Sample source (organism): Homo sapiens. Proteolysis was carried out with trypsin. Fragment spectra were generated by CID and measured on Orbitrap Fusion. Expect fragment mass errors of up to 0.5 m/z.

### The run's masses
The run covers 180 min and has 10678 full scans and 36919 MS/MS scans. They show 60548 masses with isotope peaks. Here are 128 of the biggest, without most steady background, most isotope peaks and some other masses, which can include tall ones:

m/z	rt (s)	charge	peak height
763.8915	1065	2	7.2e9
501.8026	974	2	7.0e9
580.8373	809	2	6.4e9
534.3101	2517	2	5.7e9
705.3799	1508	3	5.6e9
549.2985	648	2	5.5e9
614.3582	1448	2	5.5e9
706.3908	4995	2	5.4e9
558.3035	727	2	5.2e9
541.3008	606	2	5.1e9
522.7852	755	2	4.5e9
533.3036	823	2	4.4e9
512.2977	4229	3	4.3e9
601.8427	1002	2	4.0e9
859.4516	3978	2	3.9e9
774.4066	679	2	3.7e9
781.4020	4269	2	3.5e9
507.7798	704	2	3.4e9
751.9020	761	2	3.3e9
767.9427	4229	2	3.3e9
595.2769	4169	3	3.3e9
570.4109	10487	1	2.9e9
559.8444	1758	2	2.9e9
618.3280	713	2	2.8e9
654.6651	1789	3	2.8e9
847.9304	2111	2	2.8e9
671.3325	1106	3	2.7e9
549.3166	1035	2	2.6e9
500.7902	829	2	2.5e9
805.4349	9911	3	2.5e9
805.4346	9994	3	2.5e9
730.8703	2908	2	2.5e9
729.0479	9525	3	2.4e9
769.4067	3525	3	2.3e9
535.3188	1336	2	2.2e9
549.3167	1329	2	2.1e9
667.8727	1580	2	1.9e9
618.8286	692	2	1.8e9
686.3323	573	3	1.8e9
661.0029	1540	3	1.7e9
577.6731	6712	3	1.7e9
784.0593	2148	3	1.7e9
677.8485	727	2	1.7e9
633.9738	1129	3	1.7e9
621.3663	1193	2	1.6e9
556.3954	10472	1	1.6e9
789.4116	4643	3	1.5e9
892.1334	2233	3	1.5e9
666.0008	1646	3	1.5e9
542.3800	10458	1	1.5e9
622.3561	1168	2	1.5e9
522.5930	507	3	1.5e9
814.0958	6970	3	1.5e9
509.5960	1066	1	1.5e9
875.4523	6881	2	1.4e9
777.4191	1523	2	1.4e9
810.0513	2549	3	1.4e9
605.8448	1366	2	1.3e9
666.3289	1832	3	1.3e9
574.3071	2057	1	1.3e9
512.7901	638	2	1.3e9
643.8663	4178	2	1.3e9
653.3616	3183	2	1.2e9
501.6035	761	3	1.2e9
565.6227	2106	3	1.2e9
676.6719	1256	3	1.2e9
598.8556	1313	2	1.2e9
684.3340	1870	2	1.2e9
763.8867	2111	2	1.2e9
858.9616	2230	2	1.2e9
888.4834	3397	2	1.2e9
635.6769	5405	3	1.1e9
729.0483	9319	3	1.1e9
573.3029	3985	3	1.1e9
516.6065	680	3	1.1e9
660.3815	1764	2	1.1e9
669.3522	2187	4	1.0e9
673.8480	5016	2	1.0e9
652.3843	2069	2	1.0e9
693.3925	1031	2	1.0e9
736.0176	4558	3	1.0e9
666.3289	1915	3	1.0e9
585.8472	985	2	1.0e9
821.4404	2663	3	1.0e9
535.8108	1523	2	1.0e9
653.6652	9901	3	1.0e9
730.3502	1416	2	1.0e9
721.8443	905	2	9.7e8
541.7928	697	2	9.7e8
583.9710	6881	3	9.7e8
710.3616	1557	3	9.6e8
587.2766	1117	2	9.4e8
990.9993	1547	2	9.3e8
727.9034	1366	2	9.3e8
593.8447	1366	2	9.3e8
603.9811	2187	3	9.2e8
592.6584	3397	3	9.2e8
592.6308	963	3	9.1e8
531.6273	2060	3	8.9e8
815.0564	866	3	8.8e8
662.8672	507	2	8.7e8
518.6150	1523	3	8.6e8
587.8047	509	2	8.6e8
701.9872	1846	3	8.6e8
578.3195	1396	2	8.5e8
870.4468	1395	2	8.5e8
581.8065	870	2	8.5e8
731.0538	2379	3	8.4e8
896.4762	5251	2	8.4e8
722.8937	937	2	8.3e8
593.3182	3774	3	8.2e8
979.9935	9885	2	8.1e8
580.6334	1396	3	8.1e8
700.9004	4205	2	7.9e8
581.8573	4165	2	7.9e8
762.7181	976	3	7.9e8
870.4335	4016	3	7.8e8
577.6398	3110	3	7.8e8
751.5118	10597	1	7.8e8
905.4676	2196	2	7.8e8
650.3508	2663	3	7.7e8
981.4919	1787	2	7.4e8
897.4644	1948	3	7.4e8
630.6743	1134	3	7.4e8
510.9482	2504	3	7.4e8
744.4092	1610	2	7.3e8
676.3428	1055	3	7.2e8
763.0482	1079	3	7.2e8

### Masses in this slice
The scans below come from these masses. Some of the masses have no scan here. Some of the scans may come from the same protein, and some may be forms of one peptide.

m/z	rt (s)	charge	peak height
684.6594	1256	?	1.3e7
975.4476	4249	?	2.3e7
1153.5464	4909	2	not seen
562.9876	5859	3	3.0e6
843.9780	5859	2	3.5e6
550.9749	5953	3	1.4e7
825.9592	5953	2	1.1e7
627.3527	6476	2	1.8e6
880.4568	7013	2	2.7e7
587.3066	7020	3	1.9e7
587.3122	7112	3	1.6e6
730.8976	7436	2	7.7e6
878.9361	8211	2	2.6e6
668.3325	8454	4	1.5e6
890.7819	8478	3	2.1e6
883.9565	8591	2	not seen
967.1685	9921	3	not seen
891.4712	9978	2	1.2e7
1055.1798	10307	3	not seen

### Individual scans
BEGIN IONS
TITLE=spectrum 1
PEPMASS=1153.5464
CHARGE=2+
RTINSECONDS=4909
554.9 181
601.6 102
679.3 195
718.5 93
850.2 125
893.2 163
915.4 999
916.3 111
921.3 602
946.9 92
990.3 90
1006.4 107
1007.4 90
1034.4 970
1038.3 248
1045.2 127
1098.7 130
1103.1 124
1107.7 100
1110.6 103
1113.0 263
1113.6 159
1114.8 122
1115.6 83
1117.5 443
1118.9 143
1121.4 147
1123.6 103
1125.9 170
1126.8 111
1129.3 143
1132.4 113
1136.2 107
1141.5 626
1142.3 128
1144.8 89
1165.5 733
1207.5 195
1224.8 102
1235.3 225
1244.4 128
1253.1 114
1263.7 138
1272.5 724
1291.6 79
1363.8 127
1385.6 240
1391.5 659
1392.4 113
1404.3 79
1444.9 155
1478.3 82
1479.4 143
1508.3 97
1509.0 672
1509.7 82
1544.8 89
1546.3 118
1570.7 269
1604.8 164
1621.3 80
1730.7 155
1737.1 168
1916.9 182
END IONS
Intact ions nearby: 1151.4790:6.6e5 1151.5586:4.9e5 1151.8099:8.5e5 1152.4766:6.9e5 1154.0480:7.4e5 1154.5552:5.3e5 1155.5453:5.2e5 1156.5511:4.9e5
Peptide matches: {"(+229.16)-C(+57.02)SVC(+57.02)GGAIMPEPGQEETVR": "good, 90%"}
Protein: Thyroid receptor-interacting protein 6 (TRIP6, Q15654)
Ions assigned: 915.4 [y8], 1034.4 [b8], 1165.5 [b9], 1272.5 [y11], 1391.5 [b11], 1141.5 [y10], 921.3 [b7], 1570.7 [y15], 1385.6 [y12], 1916.9 [y18], 893.2 [a7], 1730.7 [y16], 1142.3 [y10 iso1], 1244.4 [b10-H2O], 850.2 [b6], 1392.4 [b11 iso1], 916.3 [y8 iso1], 1006.4 [a8]

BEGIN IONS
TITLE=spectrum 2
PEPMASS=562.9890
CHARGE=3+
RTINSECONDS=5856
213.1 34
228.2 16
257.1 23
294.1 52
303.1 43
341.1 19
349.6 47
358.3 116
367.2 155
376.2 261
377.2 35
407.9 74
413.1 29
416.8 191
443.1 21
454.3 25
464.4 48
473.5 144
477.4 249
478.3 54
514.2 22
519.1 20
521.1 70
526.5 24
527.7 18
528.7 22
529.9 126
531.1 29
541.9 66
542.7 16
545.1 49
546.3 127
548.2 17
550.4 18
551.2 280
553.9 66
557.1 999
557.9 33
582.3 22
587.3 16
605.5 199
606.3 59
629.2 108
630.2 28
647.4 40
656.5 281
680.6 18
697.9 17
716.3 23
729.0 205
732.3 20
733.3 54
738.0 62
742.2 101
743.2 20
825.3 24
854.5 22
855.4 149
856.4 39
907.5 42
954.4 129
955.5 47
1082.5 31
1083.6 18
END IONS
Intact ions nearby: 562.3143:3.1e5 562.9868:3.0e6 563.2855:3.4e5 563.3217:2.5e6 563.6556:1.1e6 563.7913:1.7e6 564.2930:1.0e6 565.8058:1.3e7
Peptide matches: {"VLDDGELLVQQTK(+229.16)": "firm, 99%"}
Protein: Vesicle-fusing ATPase (NSF, P46459)
Ions assigned: 557.1 [prec-H2O 3+], 656.5 [b12 2+], 376.2 [y1], 477.4 [y2 or b9 2+], 729.0 [y11-H2O 2+], 605.5 [y3 or b11 2+], 416.8 [y5 2+], 367.2 [y4 2+], 855.4 [b8], 473.5 [y6 2+], 954.4 [b9], 529.9 [y7 2+], 629.2 [b6], 742.2 [b7], 541.9 [b10 2+], 738.0 [y11 2+], 733.3 [y4], 955.5 [b9 iso1], 303.1 [y3 2+], 647.4 [b12-H2O 2+], 856.4 [b8 iso1], 377.2 [y1 iso1], 213.1 [b2], 1082.5 [b10], 630.2 [b6 iso1], 716.3 [y4-NH3], 443.1 [b4], 743.2 [b7 iso1], 1083.6 [b10 iso1]

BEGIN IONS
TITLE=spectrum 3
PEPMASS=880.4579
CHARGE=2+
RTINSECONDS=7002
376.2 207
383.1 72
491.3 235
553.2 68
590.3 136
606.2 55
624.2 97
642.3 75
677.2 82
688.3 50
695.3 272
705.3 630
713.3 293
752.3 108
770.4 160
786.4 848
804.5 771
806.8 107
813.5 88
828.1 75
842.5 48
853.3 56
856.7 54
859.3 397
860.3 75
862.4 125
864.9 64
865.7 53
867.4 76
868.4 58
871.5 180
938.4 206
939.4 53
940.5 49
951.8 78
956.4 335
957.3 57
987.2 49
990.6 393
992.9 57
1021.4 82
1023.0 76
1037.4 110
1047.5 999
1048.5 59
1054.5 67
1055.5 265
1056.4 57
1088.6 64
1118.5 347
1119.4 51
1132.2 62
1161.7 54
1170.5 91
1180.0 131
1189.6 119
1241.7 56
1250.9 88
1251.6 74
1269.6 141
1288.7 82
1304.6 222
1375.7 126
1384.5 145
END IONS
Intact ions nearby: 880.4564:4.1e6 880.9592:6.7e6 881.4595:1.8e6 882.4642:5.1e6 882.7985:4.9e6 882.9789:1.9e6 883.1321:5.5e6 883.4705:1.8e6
Peptide matches: {"TSPVADAAGWVDVDK(+229.16)": "firm, 99%"}
Protein: Sulfide:quinone oxidoreductase, mitochondrial (SQOR, Q9Y6N5)
Ions assigned: 1047.5 [y7], 786.4 [y13 2+ or y5-H2O], 804.5 [y5], 705.3 [y4], 990.6 [y6], 1118.5 [y8], 956.4 [b10], 713.3 [b8], 695.3 [b8-H2O], 1055.5 [b11], 491.3 [y2], 1304.6 [y10], 376.2 [y1], 938.4 [b10-H2O], 871.5 [prec-H2O 2+], 770.4 [b9], 1384.5 [b14], 1269.6 [b13], 590.3 [y3], 1375.7 [y11], 1189.6 [y9], 1037.4 [b11-H2O], 752.3 [b9-H2O], 624.2 [b7-H2O], 1170.5 [b12], 642.3 [b7], 553.2 [b6-H2O], 1048.5 [y7 iso1], 957.3 [b10 iso1], 1056.4 [b11 iso1], 1241.7 [a13], 1119.4 [y8 iso1]

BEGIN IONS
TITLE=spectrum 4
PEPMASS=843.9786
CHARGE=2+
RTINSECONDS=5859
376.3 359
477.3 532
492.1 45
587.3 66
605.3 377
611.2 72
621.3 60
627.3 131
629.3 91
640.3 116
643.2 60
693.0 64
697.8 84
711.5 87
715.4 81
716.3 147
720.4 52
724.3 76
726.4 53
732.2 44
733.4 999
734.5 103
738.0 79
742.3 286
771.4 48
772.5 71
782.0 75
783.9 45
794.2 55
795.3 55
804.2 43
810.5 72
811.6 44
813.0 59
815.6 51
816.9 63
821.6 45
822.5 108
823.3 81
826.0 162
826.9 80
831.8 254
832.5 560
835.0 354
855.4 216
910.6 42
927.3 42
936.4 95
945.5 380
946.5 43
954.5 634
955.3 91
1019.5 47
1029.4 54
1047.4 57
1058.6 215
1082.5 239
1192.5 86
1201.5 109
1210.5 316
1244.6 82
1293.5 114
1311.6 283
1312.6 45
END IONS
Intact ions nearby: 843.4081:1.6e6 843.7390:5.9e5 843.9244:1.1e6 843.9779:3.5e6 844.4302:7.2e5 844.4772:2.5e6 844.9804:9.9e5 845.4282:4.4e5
Same neutral mass as scan 2, at another charge and at about the same time. Shared peaks include scan 2's b6, b7, b8, b9, b10, y1, y4 and y11 2+.
Peptide matches: {"VLDDGELLVQQTK(+229.16)": "firm, 99%"}
Protein: Vesicle-fusing ATPase (NSF, P46459)
Ions assigned: 733.4 [y4], 954.5 [b9], 832.5 [y5], 477.3 [y2], 945.5 [y6], 605.3 [y3], 376.3 [y1], 835.0 [prec-H2O 2+], 1210.5 [b11], 742.3 [b7], 1311.6 [b12], 1082.5 [b10], 855.4 [b8], 1058.6 [y7], 716.3 [y4-NH3], 1293.5 [b12-H2O], 734.5 [y4 iso1], 936.4 [b9-H2O], 629.3 [b6], 955.3 [b9 iso1], 1244.6 [y9], 715.4 [y4-H2O], 738.0 [y11 2+], 724.3 [b7-H2O], 611.2 [b6-H2O], 587.3 [y3-H2O], 1312.6 [b12 iso1], 946.5 [y6 iso1]

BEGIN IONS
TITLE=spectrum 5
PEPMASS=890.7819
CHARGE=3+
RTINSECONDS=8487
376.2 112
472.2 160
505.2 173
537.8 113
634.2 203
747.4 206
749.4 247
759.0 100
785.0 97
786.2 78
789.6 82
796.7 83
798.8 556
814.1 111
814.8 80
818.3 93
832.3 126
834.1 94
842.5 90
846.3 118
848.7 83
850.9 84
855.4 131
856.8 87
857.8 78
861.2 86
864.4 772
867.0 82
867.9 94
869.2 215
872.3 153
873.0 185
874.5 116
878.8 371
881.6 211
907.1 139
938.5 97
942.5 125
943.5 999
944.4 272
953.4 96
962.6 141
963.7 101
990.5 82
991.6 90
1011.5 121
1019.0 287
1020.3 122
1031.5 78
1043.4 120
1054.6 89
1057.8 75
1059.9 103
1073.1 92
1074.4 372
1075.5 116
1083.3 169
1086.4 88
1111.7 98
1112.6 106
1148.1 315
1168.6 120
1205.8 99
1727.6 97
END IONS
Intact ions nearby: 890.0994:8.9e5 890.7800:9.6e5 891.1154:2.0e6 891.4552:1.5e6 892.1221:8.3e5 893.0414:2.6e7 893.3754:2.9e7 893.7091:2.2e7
Peptide matches: {"VWAHYEEQPVEEVMPVLEEK(+229.16)": "firm, 99%"}
Protein: Staphylococcal nuclease domain-containing protein 1 (SND1, Q7KZF4)
Ions assigned: 943.5 [y6], 864.4 [b14 2+], 798.8 [b13 2+], 1074.4 [y7], 878.8 [y13 2+], 1148.1 [b19 2+], 1019.0 [b17 2+], 944.4 [y6 iso1], 749.4 [b12 2+], 747.4 [y4], 634.2 [y3], 505.2 [y2], 1083.3 [b18 2+], 472.2 [y6 2+], 962.6 [b16 2+], 855.4 [b14-H2O 2+], 1043.4 [b8], 846.3 [y5], 1075.5 [y7 iso1], 537.8 [y7 2+], 376.2 [y1], 1727.6 [b14], 953.4 [b16-H2O 2+], 814.8 [y12 2+]

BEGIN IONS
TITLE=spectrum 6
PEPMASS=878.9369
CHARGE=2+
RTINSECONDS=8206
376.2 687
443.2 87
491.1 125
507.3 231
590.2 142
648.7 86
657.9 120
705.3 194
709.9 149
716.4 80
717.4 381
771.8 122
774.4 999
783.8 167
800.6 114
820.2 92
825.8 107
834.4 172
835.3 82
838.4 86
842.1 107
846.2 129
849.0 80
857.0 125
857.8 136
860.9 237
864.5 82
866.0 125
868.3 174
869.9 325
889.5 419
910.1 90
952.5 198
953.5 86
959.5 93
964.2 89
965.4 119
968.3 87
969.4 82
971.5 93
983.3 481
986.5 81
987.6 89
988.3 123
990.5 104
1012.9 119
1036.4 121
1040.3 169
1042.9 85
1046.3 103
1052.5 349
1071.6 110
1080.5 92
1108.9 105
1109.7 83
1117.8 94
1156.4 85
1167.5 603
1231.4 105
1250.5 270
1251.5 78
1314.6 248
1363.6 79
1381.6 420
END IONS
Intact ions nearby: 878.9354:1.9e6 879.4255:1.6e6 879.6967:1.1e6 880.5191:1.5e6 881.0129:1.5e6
Peptide matches: {"VDVEFDYDGPLMK(+229.16)": "firm, 99%"}
Protein: 4-aminobutyrate aminotransferase, mitochondrial (ABAT, P80404)
Ions assigned: 774.4 [y5], 376.2 [y1], 1167.5 [y8], 983.3 [b8], 1381.6 [b12], 889.5 [y6], 717.4 [y4], 1052.5 [y7], 869.9 [prec-H2O 2+], 1250.5 [b11], 1314.6 [y9], 507.3 [y2], 705.3 [b6], 868.3 [b7], 1040.3 [b9], 590.2 [b5], 771.8 [y11 2+], 657.9 [y9 2+], 965.4 [b8-H2O], 443.2 [b4], 1363.6 [b12-H2O], 1251.5 [b11 iso1]

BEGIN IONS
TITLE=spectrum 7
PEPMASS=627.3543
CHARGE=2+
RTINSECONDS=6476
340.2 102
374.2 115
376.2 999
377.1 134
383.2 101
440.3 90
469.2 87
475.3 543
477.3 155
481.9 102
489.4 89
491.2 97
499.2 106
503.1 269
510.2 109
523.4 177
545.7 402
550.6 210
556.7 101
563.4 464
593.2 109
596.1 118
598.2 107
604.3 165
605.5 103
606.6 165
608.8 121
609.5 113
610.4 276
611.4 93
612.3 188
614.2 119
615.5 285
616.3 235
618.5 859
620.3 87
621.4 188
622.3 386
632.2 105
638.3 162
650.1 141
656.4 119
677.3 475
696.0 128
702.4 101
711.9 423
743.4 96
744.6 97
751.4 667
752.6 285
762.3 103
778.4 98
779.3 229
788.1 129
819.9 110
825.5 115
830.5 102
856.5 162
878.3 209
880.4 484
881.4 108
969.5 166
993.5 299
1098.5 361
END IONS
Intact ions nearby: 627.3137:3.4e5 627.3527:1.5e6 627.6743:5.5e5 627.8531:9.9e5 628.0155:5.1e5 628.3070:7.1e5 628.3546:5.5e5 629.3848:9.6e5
Peptide matches: {"YPLEEFVK(+229.16)": "firm, 99%"}
Protein: 4-aminobutyrate aminotransferase, mitochondrial (ABAT, P80404)
Ions assigned: 376.2 [y1], 618.5 [prec-H2O 2+], 751.4 [y4], 475.3 [y2], 880.4 [y5], 545.7 [y7 2+], 622.3 [y3], 993.5 [y6], 752.6 [y4 iso1], 503.1 [b4], 779.3 [b6], 878.3 [b7], 604.3 [y3-H2O], 377.1 [y1 iso1], 614.2 [b5-H2O], 374.2 [b3], 881.4 [y5 iso1], 632.2 [b5]

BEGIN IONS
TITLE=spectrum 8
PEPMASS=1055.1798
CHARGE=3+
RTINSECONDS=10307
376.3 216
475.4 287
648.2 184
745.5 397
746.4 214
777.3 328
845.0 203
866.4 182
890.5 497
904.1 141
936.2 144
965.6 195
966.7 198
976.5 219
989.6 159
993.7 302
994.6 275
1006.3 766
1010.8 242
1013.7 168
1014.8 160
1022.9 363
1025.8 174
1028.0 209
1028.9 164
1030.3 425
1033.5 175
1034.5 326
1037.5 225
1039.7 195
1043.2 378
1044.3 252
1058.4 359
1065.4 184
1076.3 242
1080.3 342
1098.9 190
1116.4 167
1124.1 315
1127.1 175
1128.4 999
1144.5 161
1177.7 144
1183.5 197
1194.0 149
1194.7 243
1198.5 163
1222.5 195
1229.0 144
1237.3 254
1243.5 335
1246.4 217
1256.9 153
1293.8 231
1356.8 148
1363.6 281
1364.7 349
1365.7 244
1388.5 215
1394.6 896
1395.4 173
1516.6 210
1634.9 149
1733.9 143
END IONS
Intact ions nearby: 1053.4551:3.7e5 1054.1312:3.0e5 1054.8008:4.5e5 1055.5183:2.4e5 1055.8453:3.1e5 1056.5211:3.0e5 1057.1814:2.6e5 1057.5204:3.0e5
Peptide matches: {"(+229.16)-C(+57.02)SSYSESSEAAQLEEVTSVLEANSK(+229.16)": "good, 90%"}
Protein: Wings apart-like protein homolog (WAPL, Q7Z5K2)
Ions assigned: 1128.4 [b19-H2O 2+], 1394.6 [b24 2+], 890.5 [y6], 1030.3 [b7], 1058.4 [y18-H2O 2+ or y8-H2O], 777.3 [y5], 993.7 [b16 2+], 1076.3 [y8], 1246.4 [b9], 376.3 [y1], 1388.5 [b11], 1516.6 [b12 or y12-H2O], 648.2 [y4], 989.6 [y7], 1194.0 [b20 2+], 1177.7 [y9]

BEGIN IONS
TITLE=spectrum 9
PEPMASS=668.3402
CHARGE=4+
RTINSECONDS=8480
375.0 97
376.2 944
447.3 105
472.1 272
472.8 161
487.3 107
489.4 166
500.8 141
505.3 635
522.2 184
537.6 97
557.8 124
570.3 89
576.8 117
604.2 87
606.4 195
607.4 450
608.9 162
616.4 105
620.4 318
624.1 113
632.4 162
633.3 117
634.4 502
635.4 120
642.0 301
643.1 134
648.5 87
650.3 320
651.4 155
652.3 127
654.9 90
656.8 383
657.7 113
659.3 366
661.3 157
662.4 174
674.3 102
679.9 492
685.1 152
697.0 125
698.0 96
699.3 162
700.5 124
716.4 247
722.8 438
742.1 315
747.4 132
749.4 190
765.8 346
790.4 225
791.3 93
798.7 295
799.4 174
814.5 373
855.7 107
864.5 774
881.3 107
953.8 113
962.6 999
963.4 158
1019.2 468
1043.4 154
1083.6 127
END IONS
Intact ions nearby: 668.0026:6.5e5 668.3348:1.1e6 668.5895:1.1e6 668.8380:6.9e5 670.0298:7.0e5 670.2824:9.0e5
Same neutral mass as scan 5, at another charge and at about the same time. Recurring here: that scan's b16 2+, b17 2+, b18 2+, y1, y2, y3, y4 and y12 2+.
Peptide matches: {"VWAHYEEQPVEEVMPVLEEK(+229.16)": "firm, 99%"}
Protein: Staphylococcal nuclease domain-containing protein 1 (SND1, Q7KZF4)
Ions assigned: 962.6 [b16 2+], 376.2 [y1], 864.5 [b14 2+], 505.3 [y2], 634.4 [y3], 1019.2 [b17 2+], 814.5 [y12 2+], 765.8 [y11 2+], 620.4 [b10 2+], 716.4 [y10 2+], 749.4 [b12 2+], 522.2 [b8 2+], 1043.4 [b8], 685.1 [b11 2+], 747.4 [y4], 1083.6 [b18 2+], 635.4 [y3 iso1], 487.3 [y2-H2O]

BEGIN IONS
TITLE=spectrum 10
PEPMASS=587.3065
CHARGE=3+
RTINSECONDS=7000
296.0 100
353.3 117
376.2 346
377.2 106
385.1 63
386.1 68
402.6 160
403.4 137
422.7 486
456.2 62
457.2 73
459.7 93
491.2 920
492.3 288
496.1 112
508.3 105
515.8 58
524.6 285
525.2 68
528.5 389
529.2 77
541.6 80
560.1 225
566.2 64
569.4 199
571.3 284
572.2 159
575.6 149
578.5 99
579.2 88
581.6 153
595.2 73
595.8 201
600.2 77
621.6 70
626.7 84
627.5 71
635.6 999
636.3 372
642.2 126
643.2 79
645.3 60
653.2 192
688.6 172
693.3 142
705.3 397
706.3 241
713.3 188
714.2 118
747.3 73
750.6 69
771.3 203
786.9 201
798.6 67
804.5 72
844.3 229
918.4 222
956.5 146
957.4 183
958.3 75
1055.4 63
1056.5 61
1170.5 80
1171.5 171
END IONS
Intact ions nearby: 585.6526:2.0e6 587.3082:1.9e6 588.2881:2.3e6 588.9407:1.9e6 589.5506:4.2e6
The same neutral mass as scan 3, in a different charge state and at about the same time. Shared peaks include scan 3's b8, b10, b11, b12, y1, y2, y4 and y5.
Peptide matches: {"TSPVADAAGWVDVDK(+229.16)": "firm, 99%"}
Protein: Sulfide:quinone oxidoreductase, mitochondrial (SQOR, Q9Y6N5)
Ions assigned: 635.6 [b13 2+], 491.2 [y2], 705.3 [y4], 528.5 [b11 2+], 376.2 [y1], 492.3 [y2 iso1], 524.6 [y7 2+], 571.3 [b6], 560.1 [y8 2+], 595.8 [y9 2+], 786.9 [y13 2+], 653.2 [y10 2+], 713.3 [b8], 688.6 [y11 2+], 581.6 [prec-H2O 3+], 956.5 [b10], 642.2 [b7], 353.3 [y4 2+], 377.2 [y1 iso1], 1170.5 [b12], 804.5 [y5], 1055.4 [b11], 385.1 [b4], 456.2 [b5]

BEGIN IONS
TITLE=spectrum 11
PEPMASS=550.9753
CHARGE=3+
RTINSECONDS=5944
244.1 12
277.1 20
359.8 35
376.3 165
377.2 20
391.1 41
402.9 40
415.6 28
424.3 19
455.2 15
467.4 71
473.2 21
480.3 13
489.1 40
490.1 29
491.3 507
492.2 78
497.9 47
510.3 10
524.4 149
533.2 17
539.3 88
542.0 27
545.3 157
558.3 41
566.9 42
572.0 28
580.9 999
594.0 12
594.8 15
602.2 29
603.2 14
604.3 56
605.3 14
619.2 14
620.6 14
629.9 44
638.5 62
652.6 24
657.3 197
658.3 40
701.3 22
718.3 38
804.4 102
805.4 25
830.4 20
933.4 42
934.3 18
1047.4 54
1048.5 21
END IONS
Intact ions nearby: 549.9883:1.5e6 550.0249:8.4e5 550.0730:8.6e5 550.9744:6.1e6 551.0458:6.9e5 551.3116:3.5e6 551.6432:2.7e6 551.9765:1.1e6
Peptide matches: {"(+229.16)-QEAVFENLDK(+229.16)": "firm, 99%"}
Protein: Sulfide:quinone oxidoreductase, mitochondrial (SQOR, Q9Y6N5)
Ions assigned: 580.9 [b8 2+], 491.3 [y2], 657.3 [b4], 376.3 [y1], 545.3 [prec-H2O 3+], 524.4 [b7 2+], 804.4 [b5], 492.2 [y2 iso1], 467.4 [b6 2+], 604.3 [y3], 1047.4 [b7], 497.9 [y6 2+], 933.4 [b6], 558.3 [b3], 658.3 [b4 iso1], 402.9 [b5 2+], 718.3 [y4], 359.8 [y4 2+], 805.4 [b5 iso1], 701.3 [y4-NH3], 473.2 [y2-H2O], 1048.5 [b7 iso1], 377.2 [y1 iso1], 934.3 [b6 iso1], 605.3 [y3 iso1]

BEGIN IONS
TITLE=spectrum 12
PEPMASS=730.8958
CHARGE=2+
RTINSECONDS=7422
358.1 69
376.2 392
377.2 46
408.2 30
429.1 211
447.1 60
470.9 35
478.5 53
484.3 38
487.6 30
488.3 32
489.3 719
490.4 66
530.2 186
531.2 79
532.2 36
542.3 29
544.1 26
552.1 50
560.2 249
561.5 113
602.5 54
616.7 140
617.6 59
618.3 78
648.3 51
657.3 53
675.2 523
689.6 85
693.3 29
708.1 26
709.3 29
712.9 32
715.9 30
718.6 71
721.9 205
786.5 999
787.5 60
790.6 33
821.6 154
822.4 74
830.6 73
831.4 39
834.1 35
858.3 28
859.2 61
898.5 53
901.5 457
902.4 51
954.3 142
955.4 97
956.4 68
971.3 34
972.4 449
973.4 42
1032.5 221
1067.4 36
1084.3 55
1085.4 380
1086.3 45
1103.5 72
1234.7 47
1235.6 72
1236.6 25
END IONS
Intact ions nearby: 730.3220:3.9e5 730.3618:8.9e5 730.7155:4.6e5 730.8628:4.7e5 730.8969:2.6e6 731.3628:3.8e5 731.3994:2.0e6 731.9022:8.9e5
Peptide matches: {"DIEAMDPSILK(+229.16)": "firm, 99%"}
Protein: Vesicle-fusing ATPase (NSF, P46459)
Ions assigned: 786.5 [y5], 489.3 [y2], 675.2 [b6], 901.5 [y6], 972.4 [b9], 376.2 [y1], 1085.4 [b10], 560.2 [b5], 1032.5 [y7], 429.1 [b4], 721.9 [prec-H2O 2+], 954.3 [b9-H2O], 616.7 [y9 2+], 955.4 [b9-H2O iso1], 689.6 [y4], 1103.5 [y8], 358.1 [b3], 490.4 [y2 iso1], 859.2 [b8], 787.5 [y5 iso1], 602.5 [y3], 657.3 [b6-H2O], 902.4 [y6 iso1], 377.2 [y1 iso1], 1086.3 [b10 iso1], 973.4 [b9 iso1], 1067.4 [b10-H2O], 542.3 [b5-H2O]

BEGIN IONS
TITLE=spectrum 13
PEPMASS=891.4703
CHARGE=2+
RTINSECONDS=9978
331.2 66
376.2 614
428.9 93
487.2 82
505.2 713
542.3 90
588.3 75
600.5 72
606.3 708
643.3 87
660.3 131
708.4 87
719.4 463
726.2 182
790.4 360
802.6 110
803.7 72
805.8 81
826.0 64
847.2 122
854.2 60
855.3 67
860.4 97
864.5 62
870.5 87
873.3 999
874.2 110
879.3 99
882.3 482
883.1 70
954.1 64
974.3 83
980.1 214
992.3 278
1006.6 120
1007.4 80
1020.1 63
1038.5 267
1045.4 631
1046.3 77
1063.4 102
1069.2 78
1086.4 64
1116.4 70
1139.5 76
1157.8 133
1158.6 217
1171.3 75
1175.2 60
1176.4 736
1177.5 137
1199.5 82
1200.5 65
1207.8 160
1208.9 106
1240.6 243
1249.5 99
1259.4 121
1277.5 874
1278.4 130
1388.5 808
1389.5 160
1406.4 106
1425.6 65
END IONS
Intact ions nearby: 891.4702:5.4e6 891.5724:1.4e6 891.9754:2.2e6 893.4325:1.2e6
Peptide matches: {"(+42.01)-AEGEITTFTALTEK(+229.16)": "firm, 99%"}
Protein: Fibroblast growth factor 1 (FGF1, P05230)
Ions assigned: 873.3 [b8-H2O], 1277.5 [b12], 1388.5 [b13-H2O], 1176.4 [b11], 505.2 [y2], 606.3 [y3], 1045.4 [b10-H2O], 376.2 [y1], 882.3 [prec-H2O 2+], 719.4 [y4], 790.4 [y5], 992.3 [b9], 1038.5 [y7], 1240.6 [y9], 1158.6 [b11-H2O], 726.2 [b7-H2O], 1389.5 [b13-H2O iso1], 1177.5 [b11 iso1], 1278.4 [b12 iso1], 874.2 [b8-H2O iso1], 1063.4 [b10], 428.9 [b4], 542.3 [b5], 643.3 [b6], 974.3 [b9-H2O], 487.2 [y2-H2O], 1046.3 [b10-H2O iso1], 1139.5 [y8], 588.3 [y3-H2O], 826.0 [y13-H2O 2+]

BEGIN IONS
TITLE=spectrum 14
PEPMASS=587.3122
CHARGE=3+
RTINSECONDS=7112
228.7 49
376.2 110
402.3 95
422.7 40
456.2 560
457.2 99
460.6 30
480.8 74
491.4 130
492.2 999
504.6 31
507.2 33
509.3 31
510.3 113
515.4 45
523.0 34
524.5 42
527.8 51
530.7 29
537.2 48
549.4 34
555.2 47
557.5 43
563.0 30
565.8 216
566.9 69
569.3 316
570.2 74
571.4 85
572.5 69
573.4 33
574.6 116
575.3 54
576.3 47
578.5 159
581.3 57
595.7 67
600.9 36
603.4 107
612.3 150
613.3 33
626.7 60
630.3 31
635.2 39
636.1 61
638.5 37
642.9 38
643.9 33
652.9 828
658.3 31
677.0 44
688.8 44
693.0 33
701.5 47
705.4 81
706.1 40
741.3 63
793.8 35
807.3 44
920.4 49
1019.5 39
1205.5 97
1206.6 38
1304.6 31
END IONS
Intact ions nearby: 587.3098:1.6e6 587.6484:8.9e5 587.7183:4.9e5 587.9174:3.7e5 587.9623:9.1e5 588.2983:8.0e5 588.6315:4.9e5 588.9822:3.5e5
Peptide matches: {"TSPVADAAGWVDVDK(+229.16)": "tentative, 40%"}
Protein: Sulfide:quinone oxidoreductase, mitochondrial (SQOR, Q9Y6N5), if the peptide is right
Ions assigned: 652.9 [y10 2+], 456.2 [b5], 491.4 [y2], 376.2 [y1], 457.2 [b5 iso1], 571.4 [b6], 705.4 [y4], 524.5 [y7 2+], 693.0 [b14 2+], 1304.6 [y10]

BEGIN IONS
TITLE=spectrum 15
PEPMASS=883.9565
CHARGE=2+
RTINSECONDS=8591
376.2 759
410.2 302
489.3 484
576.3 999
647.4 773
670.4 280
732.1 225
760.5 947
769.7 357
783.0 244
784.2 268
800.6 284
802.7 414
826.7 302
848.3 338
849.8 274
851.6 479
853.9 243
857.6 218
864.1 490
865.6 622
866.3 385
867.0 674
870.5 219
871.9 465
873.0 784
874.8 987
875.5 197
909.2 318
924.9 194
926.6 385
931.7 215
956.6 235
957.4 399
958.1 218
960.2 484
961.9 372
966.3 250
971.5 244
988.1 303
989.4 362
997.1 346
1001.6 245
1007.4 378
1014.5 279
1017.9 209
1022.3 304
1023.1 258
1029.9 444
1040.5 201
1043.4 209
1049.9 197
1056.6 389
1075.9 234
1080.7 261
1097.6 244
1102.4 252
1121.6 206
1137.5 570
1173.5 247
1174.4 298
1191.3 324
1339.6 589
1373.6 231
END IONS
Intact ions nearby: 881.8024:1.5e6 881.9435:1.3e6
Peptide matches: {"DLNSDM(+15.99)DSILASLK(+229.16)": "firm, 99%"}
Protein: Trifunctional enzyme subunit alpha, mitochondrial (HADHA, P40939)
Ions assigned: 576.3 [y3], 874.8 [prec-H2O 2+], 760.5 [y5], 647.4 [y4], 376.2 [y1], 489.3 [y2], 1007.4 [b9], 989.4 [b9-H2O], 1191.3 [b11], 826.7 [y13 2+], 1174.4 [b11-NH3], 1102.4 [b10-H2O], 1173.5 [b11-H2O], 1373.6 [b13-H2O]

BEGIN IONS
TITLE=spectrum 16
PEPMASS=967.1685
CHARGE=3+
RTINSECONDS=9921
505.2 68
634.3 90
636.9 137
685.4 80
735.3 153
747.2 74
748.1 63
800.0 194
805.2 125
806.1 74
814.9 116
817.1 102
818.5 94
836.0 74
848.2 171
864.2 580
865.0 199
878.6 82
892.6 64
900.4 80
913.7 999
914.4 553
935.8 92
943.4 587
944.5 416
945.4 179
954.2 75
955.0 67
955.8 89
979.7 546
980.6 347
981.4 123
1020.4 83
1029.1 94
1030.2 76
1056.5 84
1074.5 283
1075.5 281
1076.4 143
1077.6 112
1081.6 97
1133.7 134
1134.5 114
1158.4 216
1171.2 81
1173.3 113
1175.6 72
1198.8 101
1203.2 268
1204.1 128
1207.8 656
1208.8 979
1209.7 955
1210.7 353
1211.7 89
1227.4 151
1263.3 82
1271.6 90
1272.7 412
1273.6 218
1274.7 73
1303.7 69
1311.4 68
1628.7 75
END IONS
Relative to scan 9, this peptide measures about 229.15 Da heavier. The peaks in common include that scan's y2, y3, y4 and y12 2+. Moved by the same mass, divided by the ion's charge: that scan's b8 to 1272.7, b8 2+ to 636.9, b10 2+ to 735.3, b12 2+ to 864.2, b17 2+ to 1133.7.
Peptide matches: {"(+229.16)-VWAHYEEQPVEEVMPVLEEK(+229.16)": "firm, 99%"}
Protein: Staphylococcal nuclease domain-containing protein 1 (SND1, Q7KZF4)
Ions assigned: 913.7 [b13 2+], 943.4 [y6], 864.2 [b12 2+], 944.5 [y6 iso1], 1272.7 [b8], 1074.5 [y7], 1273.6 [b8 iso1], 735.3 [b10 2+], 636.9 [b8 2+], 1133.7 [b17 2+], 814.9 [y12 2+], 634.3 [y3], 1056.5 [y7-H2O], 878.6 [y13 2+], 685.4 [b9 2+], 747.2 [y4], 505.2 [y2]

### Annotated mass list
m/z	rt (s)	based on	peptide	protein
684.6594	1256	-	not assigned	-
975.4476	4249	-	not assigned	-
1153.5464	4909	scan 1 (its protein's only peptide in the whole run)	(+229.16)-C(+57.02)SVC(+57.02)GGAIMPEPGQEETVR	TRIP6 (rests on one peptide)
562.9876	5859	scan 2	VLDDGELLVQQTK(+229.16)	NSF
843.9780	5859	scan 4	VLDDGELLVQQTK(+229.16)	NSF
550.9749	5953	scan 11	(+229.16)-QEAVFENLDK(+229.16)	SQOR
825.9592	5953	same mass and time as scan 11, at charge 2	(+229.16)-QEAVFENLDK(+229.16)	SQOR
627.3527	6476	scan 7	YPLEEFVK(+229.16)	ABAT
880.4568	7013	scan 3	TSPVADAAGWVDVDK(+229.16)	SQOR
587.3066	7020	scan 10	TSPVADAAGWVDVDK(+229.16)	SQOR
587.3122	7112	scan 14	TSPVADAAGWVDVDK(+229.16) (only a guess)	SQOR, if the peptide is right
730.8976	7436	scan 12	DIEAMDPSILK(+229.16)	NSF
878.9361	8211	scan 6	VDVEFDYDGPLMK(+229.16)	ABAT
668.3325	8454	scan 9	VWAHYEEQPVEEVMPVLEEK(+229.16)	SND1
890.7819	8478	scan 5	VWAHYEEQPVEEVMPVLEEK(+229.16)	SND1
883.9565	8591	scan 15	DLNSDM(+15.99)DSILASLK(+229.16)	HADHA
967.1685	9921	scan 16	(+229.16)-VWAHYEEQPVEEVMPVLEEK(+229.16)	SND1
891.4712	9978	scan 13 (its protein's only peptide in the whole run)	(+42.01)-AEGEITTFTALTEK(+229.16)	FGF1 (rests on one peptide)
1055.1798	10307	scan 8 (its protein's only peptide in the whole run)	(+229.16)-C(+57.02)SSYSESSEAAQLEEVTSVLEANSK(+229.16)	WAPL (rests on one peptide)

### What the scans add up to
- Scans 2, 4 and 12: 2 peptides of Vesicle-fusing ATPase (NSF, P46459). These scans cover residues 151-161 and 517-529 of its 744 residues.
- Scans 3, 10 and 11: 2 peptides of Sulfide:quinone oxidoreductase, mitochondrial (SQOR, Q9Y6N5). These scans cover residues 271-280 and 306-320 of its 450 residues. Scan 14 may belong here too.
- Scans 6 and 7: 2 peptides of 4-aminobutyrate aminotransferase, mitochondrial (ABAT, P80404). These scans cover residues 35-47 and 253-260 of its 500 residues.